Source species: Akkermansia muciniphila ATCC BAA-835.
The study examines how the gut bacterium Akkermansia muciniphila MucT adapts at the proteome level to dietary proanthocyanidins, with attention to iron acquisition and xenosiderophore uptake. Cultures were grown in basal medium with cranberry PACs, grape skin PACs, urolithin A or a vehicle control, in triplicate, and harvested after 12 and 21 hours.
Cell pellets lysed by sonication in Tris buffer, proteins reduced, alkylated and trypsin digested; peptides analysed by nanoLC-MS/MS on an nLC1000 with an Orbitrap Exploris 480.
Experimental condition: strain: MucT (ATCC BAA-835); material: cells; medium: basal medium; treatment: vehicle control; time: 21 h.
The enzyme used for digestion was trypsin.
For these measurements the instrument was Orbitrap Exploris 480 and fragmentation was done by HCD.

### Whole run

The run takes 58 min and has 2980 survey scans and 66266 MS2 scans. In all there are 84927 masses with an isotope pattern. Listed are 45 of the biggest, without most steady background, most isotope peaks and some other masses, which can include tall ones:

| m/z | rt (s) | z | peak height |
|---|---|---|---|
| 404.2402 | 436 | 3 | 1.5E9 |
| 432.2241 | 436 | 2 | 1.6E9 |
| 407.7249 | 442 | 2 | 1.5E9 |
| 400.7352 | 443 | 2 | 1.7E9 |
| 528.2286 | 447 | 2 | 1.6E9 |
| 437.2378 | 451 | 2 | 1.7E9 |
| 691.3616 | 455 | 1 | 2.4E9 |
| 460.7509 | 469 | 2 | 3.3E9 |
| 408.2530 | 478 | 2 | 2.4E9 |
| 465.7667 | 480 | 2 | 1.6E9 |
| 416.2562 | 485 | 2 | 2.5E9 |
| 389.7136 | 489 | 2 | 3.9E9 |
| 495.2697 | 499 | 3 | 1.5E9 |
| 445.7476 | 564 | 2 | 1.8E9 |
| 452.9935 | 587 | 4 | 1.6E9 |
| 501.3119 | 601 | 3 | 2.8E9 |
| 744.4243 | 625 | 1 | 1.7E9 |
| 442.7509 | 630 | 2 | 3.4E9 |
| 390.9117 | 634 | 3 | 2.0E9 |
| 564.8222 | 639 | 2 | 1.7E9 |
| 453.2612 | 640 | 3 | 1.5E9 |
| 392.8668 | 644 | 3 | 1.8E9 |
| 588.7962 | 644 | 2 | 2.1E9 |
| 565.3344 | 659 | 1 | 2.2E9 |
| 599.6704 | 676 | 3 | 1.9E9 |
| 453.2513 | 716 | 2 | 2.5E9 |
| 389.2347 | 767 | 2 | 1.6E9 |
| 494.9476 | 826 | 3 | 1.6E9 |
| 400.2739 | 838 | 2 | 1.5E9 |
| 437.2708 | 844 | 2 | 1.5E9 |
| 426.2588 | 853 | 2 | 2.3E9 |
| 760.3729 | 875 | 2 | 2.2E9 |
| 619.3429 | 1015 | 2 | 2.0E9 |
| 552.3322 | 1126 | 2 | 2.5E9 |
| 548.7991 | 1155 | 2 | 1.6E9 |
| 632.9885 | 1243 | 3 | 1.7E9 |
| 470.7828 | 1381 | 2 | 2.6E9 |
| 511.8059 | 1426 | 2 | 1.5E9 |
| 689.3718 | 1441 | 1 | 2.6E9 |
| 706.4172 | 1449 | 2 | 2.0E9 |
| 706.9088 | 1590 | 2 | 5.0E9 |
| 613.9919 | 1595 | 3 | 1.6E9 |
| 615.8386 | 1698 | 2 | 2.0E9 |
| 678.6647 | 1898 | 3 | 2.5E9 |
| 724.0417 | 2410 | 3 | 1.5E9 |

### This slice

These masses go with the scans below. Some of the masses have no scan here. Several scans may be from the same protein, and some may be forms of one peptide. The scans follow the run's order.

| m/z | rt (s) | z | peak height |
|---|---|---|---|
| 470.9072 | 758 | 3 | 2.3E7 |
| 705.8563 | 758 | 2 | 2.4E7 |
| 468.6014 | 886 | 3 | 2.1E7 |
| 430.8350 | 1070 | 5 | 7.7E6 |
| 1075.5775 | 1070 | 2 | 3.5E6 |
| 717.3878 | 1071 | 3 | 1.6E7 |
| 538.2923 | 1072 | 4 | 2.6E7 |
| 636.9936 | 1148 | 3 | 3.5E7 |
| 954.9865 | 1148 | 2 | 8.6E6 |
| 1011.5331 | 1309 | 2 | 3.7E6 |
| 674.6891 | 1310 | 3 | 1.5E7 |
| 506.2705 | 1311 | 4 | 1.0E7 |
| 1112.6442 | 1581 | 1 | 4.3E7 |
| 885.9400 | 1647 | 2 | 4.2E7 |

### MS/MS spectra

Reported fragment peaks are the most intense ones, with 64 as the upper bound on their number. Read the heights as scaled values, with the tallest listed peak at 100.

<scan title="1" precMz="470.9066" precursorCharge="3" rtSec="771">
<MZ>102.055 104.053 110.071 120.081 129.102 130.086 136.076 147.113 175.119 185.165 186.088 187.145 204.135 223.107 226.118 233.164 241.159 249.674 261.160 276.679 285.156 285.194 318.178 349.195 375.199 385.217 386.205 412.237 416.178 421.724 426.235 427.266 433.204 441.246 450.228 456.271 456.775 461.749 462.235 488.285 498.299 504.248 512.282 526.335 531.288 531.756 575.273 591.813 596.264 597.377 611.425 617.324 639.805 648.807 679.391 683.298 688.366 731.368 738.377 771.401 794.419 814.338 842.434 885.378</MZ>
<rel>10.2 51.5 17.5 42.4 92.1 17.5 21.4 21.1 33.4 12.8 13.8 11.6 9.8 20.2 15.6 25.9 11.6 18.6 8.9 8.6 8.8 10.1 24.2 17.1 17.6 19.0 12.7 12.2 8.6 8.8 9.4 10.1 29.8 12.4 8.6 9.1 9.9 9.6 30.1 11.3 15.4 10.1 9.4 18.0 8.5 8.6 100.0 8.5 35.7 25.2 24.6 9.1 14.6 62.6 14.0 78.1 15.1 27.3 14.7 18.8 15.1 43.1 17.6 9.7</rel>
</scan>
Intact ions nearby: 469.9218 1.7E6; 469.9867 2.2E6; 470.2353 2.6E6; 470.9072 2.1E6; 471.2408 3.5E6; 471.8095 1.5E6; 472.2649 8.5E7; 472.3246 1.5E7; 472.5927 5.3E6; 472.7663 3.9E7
Marked peaks: y_1 +K (147.113); y_2 +G (204.135); y_3 +N (318.178); y_4 +D (433.204); y_5 +Y (596.264); y_6 +S (683.298); y_7 +M (814.338); y_8 +A (885.378); b_4 (427.266); b_5 +V (526.335); b_6 +A (597.377); y_1-H2O (129.102); y_1-NH3 (130.086); y_4-NH3 (416.178); internal-GQV (285.156); immonium M (104.053); immonium Y (136.076)
Assignment: IKGQVAMSYDNGK (confidence 99%)
Source protein: exo-alpha-sialidase (Amuc_0625, B2UPI5)

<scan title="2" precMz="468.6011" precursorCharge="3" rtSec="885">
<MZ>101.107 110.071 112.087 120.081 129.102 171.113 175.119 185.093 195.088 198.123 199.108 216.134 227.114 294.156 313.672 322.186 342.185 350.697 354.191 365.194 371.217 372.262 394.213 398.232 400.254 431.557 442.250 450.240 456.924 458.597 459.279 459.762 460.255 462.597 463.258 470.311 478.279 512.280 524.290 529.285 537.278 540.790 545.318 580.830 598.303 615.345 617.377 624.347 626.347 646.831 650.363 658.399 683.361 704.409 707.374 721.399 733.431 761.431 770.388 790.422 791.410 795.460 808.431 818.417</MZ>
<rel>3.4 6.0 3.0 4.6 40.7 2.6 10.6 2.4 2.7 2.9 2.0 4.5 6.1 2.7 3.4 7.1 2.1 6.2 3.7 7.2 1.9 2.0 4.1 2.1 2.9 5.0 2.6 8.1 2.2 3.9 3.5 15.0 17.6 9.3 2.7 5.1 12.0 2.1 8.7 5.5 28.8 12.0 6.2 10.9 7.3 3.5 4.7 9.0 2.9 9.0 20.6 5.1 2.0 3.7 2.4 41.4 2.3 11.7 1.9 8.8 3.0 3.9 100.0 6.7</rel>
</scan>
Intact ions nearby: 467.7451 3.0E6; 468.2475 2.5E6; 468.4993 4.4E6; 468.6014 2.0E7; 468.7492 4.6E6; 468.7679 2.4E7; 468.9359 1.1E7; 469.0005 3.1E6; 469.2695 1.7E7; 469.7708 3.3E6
Marked peaks: y_1 +R (175.119); y_4 +AGR (459.279); y_6^2 +PS (322.186); y_7^2 +G (350.697); y_8^2 +S (394.213); y_10^2 +LF (524.290); y_11^2 +I (580.830); b_4 (470.311); b_5 +F (617.377); b_6 +S (704.409); b_7 +G (761.431); b_12^2 (615.345); y_3-NH3 (371.217); y_4-NH3 (442.250); y_5-NH3 (529.285); y_6-NH3^2 (313.672); y_7-NH3 (683.361); y_7-NH3^2 (342.185); y_8-NH3 (770.388); y_12-NH3^2 (650.363); b_2-NH3 (227.114); prec-H2O^3 (462.597); immonium R-NH3 (112.087); immonium F (120.081)
Assignment: SRILFSGPSAGRR (confidence 50%) / SRLLFSGPSAGRR (confidence 50%)
Source protein: exo-alpha-sialidase (Amuc_0625, B2UPI5)
Probable second peptide in the scan: HGVALTPDGPMHIKNQR/4 at m/z 468.50, with b_2 (195.088); b_3 (294.156); b_4 (365.194); b_5 (478.279); y_4 (545.318); y_5 (658.399); b_8 (791.410); y_6 (795.460)

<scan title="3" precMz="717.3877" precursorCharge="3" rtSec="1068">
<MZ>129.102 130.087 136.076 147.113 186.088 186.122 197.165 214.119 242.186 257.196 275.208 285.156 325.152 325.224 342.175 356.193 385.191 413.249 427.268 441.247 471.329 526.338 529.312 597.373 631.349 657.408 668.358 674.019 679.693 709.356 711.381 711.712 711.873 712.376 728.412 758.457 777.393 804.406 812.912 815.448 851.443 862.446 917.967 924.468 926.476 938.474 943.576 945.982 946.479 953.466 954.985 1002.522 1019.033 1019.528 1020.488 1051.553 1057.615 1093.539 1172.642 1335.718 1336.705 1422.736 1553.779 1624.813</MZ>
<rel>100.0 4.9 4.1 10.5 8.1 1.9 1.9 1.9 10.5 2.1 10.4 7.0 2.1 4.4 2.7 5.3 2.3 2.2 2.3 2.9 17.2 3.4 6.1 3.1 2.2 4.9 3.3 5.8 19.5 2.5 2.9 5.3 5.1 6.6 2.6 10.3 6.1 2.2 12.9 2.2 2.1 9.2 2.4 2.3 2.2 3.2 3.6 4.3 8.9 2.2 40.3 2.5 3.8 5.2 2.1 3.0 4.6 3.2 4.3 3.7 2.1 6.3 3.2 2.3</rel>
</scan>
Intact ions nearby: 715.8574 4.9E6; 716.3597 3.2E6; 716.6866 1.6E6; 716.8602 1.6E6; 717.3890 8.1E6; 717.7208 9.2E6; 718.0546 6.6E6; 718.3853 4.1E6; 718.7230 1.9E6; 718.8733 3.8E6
Compared with scan 1, the neutral mass is about 739.44 Da heavier. Shared peaks include scan 1's b_4, b_5, b_6 and y_1. Shifted by that mass: scan 1's y_2 to 943.576 (y_8 here), y_3 to 1057.615 (y_9 here), y_4 to 1172.642 (y_10 here), y_5 to 1335.718 (y_11 here), y_6 to 1422.736 (y_12 here).
Marked peaks: y_1 +K (147.113); y_2 +K (275.208); y_4 +PV (471.329); y_5 +W (657.408); y_6 +T (758.457); y_8 +GK (943.576); y_9 +N (1057.615); y_9^2 (529.312); y_10 +D (1172.642); y_11 +Y (1335.718); y_11^2 (668.358); y_12 +S (1422.736); y_12^2 (711.873); y_13 +M (1553.779); y_13^2 (777.393); y_14 +A (1624.813); y_14^2 (812.912); y_15^2 +V (862.446); y_16^2 +Q (926.476); y_17^2 +G (954.985); y_18^2 +K (1019.033); y_18^3 (679.693); b_2 +IK (242.186); b_4 +GQ (427.268); b_5 +V (526.338); b_6 +A (597.373); b_7 +M (728.412); b_8 +S (815.448); b_10 +YD (1093.539); b_17^2 (938.474); b_18^2 +K (1002.522); y_1-H2O (129.102); y_1-NH3 (130.087); y_2-H2O (257.196); y_14-NH3^2 (804.406); y_16-NH3^2 (917.967); y_17-H2O^2 (945.982); y_17-NH3^2 (946.479); b_7-NH3^2 (356.193); prec-H2O^3 (711.381); prec-NH3^3 (711.712); internal-GQ (186.088); internal-KG (186.122); internal-GQV (285.156); internal-PVK (325.224); internal-KGQV (413.249); immonium Y (136.076); y_12^2 M+1 (712.376); y_18^2 M+1 (1019.528)
Assignment: IKGQVAMSYDNGKTWPVKK (confidence 99%)
Source protein: exo-alpha-sialidase (Amuc_0625, B2UPI5)

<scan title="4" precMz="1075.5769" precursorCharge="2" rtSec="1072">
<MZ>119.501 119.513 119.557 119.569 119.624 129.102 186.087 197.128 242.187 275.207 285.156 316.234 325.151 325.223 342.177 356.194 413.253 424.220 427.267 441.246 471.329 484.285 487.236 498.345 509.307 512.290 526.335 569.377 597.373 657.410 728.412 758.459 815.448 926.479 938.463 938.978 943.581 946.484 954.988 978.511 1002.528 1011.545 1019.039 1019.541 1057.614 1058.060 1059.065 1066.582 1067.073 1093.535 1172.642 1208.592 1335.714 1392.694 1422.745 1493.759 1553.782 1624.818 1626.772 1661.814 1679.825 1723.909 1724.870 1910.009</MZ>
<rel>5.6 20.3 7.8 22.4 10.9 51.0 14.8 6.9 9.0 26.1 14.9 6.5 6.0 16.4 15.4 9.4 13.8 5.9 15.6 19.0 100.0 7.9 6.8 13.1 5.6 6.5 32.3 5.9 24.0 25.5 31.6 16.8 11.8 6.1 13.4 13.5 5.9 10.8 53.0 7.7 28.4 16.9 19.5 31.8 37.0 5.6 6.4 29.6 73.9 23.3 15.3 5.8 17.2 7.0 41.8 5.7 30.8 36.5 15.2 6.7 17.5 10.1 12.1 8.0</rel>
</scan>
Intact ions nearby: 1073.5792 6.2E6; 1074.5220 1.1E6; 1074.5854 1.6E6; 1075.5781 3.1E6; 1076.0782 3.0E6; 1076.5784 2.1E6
The same neutral mass as scan 3, at another charge and at about the same time. Shared peaks include scan 3's y_10, y_11, y_12, y_13, y_14, y_16^2, y_17^2 and y_18^2.
Marked peaks: y_2 +KK (275.207); y_4 +PV (471.329); y_5 +W (657.410); y_6 +T (758.459); y_8 +GK (943.581); y_9 +N (1057.614); y_10 +D (1172.642); y_11 +Y (1335.714); y_12 +S (1422.745); y_13 +M (1553.782); y_14 +A (1624.818); y_15 +V (1723.909); y_16^2 +Q (926.479); y_17^2 +G (954.988); y_18^2 +K (1019.039); b_2 +IK (242.187); b_4 +GQ (427.267); b_5 +V (526.335); b_6 +A (597.373); b_7 +M (728.412); b_8 +S (815.448); b_9 +Y (978.511); b_10 +D (1093.535); b_13 +NGK (1392.694); b_14 +T (1493.759); b_15 +W (1679.825); b_17^2 +PV (938.463); b_18^2 +K (1002.528); y_1-H2O (129.102); y_17-NH3^2 (946.484); b_5-NH3 (509.307); b_15-H2O (1661.814); a_6 (569.377); prec-H2O^2 (1066.582); prec-NH3^2 (1067.073); internal-GQ (186.087); internal-PV (197.128); internal-GQV (285.156); internal-PVK (325.223); internal-GQVA (356.194); internal-KGQV (413.253); y_18^2 M+1 (1019.541)
Assignment: IKGQVAMSYDNGKTWPVKK (confidence 99%)
Source protein: exo-alpha-sialidase (Amuc_0625, B2UPI5)

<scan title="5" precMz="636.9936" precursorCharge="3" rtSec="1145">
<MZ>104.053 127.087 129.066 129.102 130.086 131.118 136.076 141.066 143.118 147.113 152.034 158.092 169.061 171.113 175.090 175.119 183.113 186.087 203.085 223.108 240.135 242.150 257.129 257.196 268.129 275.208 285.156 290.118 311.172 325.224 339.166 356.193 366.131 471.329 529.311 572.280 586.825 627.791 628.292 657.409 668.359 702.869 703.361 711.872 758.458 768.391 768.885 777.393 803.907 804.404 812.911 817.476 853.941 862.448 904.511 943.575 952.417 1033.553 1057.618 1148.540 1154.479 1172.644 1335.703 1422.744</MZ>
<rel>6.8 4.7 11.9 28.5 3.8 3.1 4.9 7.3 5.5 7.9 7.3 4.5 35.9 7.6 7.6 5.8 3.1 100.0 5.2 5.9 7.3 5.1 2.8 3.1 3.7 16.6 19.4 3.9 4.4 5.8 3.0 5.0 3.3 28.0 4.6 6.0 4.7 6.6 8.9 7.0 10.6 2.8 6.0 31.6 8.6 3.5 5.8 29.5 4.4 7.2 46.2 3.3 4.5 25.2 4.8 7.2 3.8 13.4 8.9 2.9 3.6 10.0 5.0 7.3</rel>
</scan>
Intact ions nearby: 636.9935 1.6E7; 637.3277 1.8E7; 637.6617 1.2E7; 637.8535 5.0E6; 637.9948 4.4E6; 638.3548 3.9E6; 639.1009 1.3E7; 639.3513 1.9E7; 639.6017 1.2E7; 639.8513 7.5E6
Against scan 4, this peptide measures about 241.18 Da lighter. Recurring here: scan 4's y_4, y_5, y_6, y_8, y_9, y_10, y_11 and y_12. Shifted by that mass: that scan's b_4 to 186.087 (b_2 here), b_5 to 285.156 (b_3 here), b_6 to 356.193 (b_4 here).
Marked peaks: y_1 +K (147.113); y_2 +K (275.208); y_4 +PV (471.329); y_5 +W (657.409); y_6 +T (758.458); y_8 +GK (943.575); y_9 +N (1057.618); y_9^2 (529.311); y_10 +D (1172.644); y_10^2 (586.825); y_11 +Y (1335.703); y_11^2 (668.359); y_12 +S (1422.744); y_12^2 (711.872); y_13^2 +M (777.393); y_14^2 +A (812.911); y_15^2 +V (862.448); b_2 +GQ (186.087); b_3 +V (285.156); b_4 +A (356.193); y_1-H2O (129.102); y_1-NH3 (130.086); y_2-H2O (257.196); y_12-H2O^2 (702.869); y_12-NH3^2 (703.361); y_13-H2O^2 (768.391); y_13-NH3^2 (768.885); y_14-H2O^2 (803.907); y_14-NH3^2 (804.404); b_2-NH3 (169.061); b_3-NH3 (268.129); b_4-NH3 (339.166); a_2 (158.092); internal-VA-CO (143.118); internal-VA (171.113); internal-AM-CO (175.090); internal-AM (203.085); internal-AMS (290.118); internal-PVK (325.224); internal-SYD (366.131); immonium M (104.053); immonium Y (136.076)
Assignment: GQVAMSYDNGKTWPVKK (confidence 99%)
Source protein: exo-alpha-sialidase (Amuc_0625, B2UPI5)

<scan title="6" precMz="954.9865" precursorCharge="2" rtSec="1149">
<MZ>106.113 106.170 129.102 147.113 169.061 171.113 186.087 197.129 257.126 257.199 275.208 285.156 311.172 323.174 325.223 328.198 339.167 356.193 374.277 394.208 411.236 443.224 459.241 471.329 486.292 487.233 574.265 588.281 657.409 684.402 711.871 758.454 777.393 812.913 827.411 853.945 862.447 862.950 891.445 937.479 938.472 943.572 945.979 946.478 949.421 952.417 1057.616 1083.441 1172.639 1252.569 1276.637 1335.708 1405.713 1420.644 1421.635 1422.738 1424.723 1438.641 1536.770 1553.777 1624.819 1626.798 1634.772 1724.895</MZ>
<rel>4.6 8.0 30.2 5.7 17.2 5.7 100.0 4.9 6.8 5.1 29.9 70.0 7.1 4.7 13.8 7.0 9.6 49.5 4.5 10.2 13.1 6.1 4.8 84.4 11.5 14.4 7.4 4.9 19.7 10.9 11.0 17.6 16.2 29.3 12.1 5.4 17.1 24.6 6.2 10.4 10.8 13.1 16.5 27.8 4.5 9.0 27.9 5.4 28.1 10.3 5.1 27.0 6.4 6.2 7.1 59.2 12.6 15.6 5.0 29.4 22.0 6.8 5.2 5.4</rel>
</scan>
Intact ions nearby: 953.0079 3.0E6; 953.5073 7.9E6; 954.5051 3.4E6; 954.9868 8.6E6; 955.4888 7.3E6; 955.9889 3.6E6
The same neutral mass as scan 5, in a different charge state and at about the same time. Recurring here: scan 5's y_9, y_10, y_11, y_12, y_12^2, y_13^2, y_14^2 and y_15^2.
Marked peaks: y_1 +K (147.113); y_2 +K (275.208); y_3 +V (374.277); y_4 +P (471.329); y_5 +W (657.409); y_6 +T (758.454); y_8 +GK (943.572); y_9 +N (1057.616); y_10 +D (1172.639); y_11 +Y (1335.708); y_12 +S (1422.738); y_12^2 (711.871); y_13 +M (1553.777); y_13^2 (777.393); y_14 +A (1624.819); y_14^2 (812.913); y_15^2 +V (862.447); b_2 +GQ (186.087); b_3 +V (285.156); b_4 +A (356.193); b_5 +M (487.233); b_6 +S (574.265); b_12 (1252.569); b_13 +W (1438.641); b_15 +PV (1634.772); y_1-H2O (129.102); y_2-H2O (257.199); y_12-NH3 (1405.713); b_2-NH3 (169.061); b_4-NH3 (339.167); b_13-H2O (1420.644); a_4 (328.198); a_5 (459.241); prec-H2O^2 (945.979); prec-NH3^2 (946.478); internal-VA (171.113); internal-PV (197.129); internal-PVK (325.223); y_15^2 M+1 (862.950); b_13-H2O M+1 (1421.635)
Assignment: GQVAMSYDNGKTWPVKK (confidence 99%)
Source protein: exo-alpha-sialidase (Amuc_0625, B2UPI5)

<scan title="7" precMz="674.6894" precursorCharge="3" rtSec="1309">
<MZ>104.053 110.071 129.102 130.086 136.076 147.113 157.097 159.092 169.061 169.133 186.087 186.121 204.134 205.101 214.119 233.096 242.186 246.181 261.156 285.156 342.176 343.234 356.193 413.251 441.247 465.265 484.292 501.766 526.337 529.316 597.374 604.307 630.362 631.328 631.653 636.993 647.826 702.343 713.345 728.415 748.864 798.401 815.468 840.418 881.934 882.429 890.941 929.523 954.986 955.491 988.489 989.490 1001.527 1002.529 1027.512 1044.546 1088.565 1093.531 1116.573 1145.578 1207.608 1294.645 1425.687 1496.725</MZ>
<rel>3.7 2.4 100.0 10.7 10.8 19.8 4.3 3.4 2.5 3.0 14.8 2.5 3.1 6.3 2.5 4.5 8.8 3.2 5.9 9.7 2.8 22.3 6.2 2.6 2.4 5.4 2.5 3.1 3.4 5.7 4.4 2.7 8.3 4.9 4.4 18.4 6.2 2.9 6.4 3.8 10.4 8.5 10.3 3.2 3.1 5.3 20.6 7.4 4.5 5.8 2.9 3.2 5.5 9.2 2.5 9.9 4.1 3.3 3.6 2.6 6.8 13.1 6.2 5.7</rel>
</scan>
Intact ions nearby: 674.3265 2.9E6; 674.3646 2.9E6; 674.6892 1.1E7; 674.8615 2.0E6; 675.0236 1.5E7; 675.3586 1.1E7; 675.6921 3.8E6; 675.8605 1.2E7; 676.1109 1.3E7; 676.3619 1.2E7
Compared with scan 4, this peptide measures about 128.09 Da lighter. Recurring here: scan 4's b_2, b_5, b_6, b_7 and b_10. Moved by the same mass: scan 4's y_2 to 147.113 (y_1 here), y_4 to 343.234 (y_3 here), y_5 to 529.316 (y_4 here), y_6 to 630.362 (y_5 here), y_9 to 929.523 (y_8 here).
Marked peaks: y_1 +K (147.113); y_2 +V (246.181); y_3 +P (343.234); y_4 +W (529.316); y_5 +T (630.362); y_8 +NGK (929.523); y_8^2 (465.265); y_9 +D (1044.546); y_10 +Y (1207.608); y_10^2 (604.307); y_11 +S (1294.645); y_11^2 (647.826); y_12 +M (1425.687); y_12^2 (713.345); y_13 +A (1496.725); y_13^2 (748.864); y_14^2 +V (798.401); y_16^2 +GQ (890.941); y_17^2 +K (954.986); y_17^3 (636.993); b_2 +IK (242.186); b_5 +GQV (526.337); b_6 +A (597.374); b_7 +M (728.415); b_10 +SYD (1093.531); b_15^2 (840.418); y_1-H2O (129.102); y_1-NH3 (130.086); y_9-NH3 (1027.512); y_16-H2O^2 (881.934); y_16-NH3^2 (882.429); b_7-NH3^2 (356.193); internal-GQ (186.087); internal-GQV (285.156); internal-KGQV (413.251); immonium M (104.053); immonium Y (136.076); immonium W (159.092); y_17^2 M+1 (955.491)
Assignment: IKGQVAMSYDNGKTWPVK (confidence 99%)
Source protein: exo-alpha-sialidase (Amuc_0625, B2UPI5)

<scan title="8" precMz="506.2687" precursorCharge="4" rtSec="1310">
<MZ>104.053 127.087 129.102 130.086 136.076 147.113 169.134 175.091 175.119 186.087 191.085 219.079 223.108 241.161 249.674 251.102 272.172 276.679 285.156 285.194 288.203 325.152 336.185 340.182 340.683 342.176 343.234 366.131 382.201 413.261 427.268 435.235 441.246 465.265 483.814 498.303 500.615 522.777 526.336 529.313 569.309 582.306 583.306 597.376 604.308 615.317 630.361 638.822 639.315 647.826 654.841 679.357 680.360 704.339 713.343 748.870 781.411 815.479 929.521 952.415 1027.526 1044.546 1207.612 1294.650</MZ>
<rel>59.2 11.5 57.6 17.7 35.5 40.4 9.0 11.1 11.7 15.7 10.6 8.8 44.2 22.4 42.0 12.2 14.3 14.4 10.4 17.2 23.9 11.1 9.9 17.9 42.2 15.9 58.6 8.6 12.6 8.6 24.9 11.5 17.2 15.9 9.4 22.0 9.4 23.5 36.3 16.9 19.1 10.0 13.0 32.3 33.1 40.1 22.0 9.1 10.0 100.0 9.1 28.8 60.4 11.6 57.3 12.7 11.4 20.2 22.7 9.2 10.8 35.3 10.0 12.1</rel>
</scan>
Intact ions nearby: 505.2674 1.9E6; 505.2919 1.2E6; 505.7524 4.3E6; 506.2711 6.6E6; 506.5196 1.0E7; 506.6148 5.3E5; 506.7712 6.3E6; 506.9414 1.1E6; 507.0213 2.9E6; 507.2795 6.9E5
The same neutral mass as scan 7, in a different charge state and at about the same time. The peaks in common include that scan's y_8^2, y_9, y_10, y_10^2, y_11, y_11^2, y_12^2 and y_13^2.
Marked peaks: y_1 +K (147.113); y_3 +PV (343.234); y_4 +W (529.313); y_5 +T (630.361); y_7 +GK (815.479); y_8 +N (929.521); y_8^2 (465.265); y_9 +D (1044.546); y_9^2 (522.777); y_10 +Y (1207.612); y_10^2 (604.308); y_11 +S (1294.650); y_11^2 (647.826); y_12^2 +M (713.343); y_13^2 +A (748.870); b_4 (427.268); b_5 +V (526.336); b_6 +A (597.376); y_1-H2O (129.102); y_1-NH3 (130.086); y_9-NH3 (1027.526); y_11-H2O^2 (638.822); y_11-NH3^2 (639.315); y_12-H2O^2 (704.339); internal-GQ (186.087); internal-MS-CO (191.085); internal-MS (219.079); internal-SY-CO (223.108); internal-SY (251.102); internal-GQV (285.156); internal-SYD (366.131); immonium M (104.053); immonium Y (136.076)
Assignment: IKGQVAMSYDNGKTWPVK (confidence 99%)
Source protein: exo-alpha-sialidase (Amuc_0625, B2UPI5)

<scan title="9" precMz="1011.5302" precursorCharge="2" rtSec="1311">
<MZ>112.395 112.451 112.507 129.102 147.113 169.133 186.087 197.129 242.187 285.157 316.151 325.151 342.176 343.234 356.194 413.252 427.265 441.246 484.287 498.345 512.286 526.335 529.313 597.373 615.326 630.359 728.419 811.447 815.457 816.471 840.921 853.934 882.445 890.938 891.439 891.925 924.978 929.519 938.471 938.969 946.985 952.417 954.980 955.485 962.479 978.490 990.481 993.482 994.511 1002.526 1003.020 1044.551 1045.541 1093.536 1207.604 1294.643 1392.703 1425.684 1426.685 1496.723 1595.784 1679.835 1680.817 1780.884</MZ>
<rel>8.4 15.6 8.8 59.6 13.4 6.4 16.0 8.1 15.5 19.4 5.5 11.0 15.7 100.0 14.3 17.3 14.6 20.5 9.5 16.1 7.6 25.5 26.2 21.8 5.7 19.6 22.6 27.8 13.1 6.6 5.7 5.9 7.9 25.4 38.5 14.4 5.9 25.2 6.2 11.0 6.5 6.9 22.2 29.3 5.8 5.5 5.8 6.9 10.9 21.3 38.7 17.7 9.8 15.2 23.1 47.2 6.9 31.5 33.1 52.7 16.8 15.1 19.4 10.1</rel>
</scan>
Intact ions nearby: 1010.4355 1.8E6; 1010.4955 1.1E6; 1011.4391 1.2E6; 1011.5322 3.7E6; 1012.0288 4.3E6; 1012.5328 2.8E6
The same neutral mass as scan 8, at another charge and at about the same time. Recurring here: that scan's y_1, y_3, y_4, y_5, y_8, y_9, y_10 and y_11.
Marked peaks: y_1 +K (147.113); y_3 +PV (343.234); y_4 +W (529.313); y_5 +T (630.359); y_8 +NGK (929.519); y_9 +D (1044.551); y_10 +Y (1207.604); y_11 +S (1294.643); y_12 +M (1425.684); y_13 +A (1496.723); y_14 +V (1595.784); y_16 +GQ (1780.884); y_16^2 (890.938); y_17^2 +K (954.980); b_2 +IK (242.187); b_4 +GQ (427.265); b_5 +V (526.335); b_6 +A (597.373); b_7 +M (728.419); b_8 +S (815.457); b_9 +Y (978.490); b_10 +D (1093.536); b_13 +NGK (1392.703); b_15 +TW (1679.835); b_17^2 +PV (938.471); y_1-H2O (129.102); y_4-NH3 (512.286); prec-H2O^2 (1002.526); prec-NH3^2 (1003.020); internal-PV-CO (169.133); internal-GQ (186.087); internal-PV (197.129); internal-GQV (285.157); internal-GQVA (356.194); internal-KGQV (413.252); y_16^2 M+1 (891.439); b_17^2 M+1 (938.969); y_17^2 M+1 (955.485); y_12 M+1 (1426.685)
Assignment: IKGQVAMSYDNGKTWPVK (confidence 99%)
Source protein: exo-alpha-sialidase (Amuc_0625, B2UPI5)

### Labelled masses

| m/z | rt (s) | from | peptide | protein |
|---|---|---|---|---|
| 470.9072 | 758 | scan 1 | IKGQVAMSYDNGK | exo-alpha-sialidase (B2UPI5) |
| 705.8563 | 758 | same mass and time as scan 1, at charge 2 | IKGQVAMSYDNGK | exo-alpha-sialidase (B2UPI5) |
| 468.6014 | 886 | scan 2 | SRILFSGPSAGRR (I or L uncertain) | exo-alpha-sialidase (B2UPI5) |
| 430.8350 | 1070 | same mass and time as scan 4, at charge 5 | IKGQVAMSYDNGKTWPVKK | exo-alpha-sialidase (B2UPI5) |
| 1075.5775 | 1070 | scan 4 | IKGQVAMSYDNGKTWPVKK | exo-alpha-sialidase (B2UPI5) |
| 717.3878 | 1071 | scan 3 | IKGQVAMSYDNGKTWPVKK | exo-alpha-sialidase (B2UPI5) |
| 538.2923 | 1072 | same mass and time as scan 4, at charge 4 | IKGQVAMSYDNGKTWPVKK | exo-alpha-sialidase (B2UPI5) |
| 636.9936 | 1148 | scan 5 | GQVAMSYDNGKTWPVKK | exo-alpha-sialidase (B2UPI5) |
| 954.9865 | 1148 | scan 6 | GQVAMSYDNGKTWPVKK | exo-alpha-sialidase (B2UPI5) |
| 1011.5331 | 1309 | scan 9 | IKGQVAMSYDNGKTWPVK | exo-alpha-sialidase (B2UPI5) |
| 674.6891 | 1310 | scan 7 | IKGQVAMSYDNGKTWPVK | exo-alpha-sialidase (B2UPI5) |
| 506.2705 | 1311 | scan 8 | IKGQVAMSYDNGKTWPVK | exo-alpha-sialidase (B2UPI5) |
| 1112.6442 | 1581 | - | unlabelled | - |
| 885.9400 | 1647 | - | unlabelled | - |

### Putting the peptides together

- Scans 1, 2, 3, 4, 5, 6, 7, 8 and 9: 5 peptides of exo-alpha-sialidase (Amuc_0625, B2UPI5). These scans cover residues 326-357 of its 419 residues.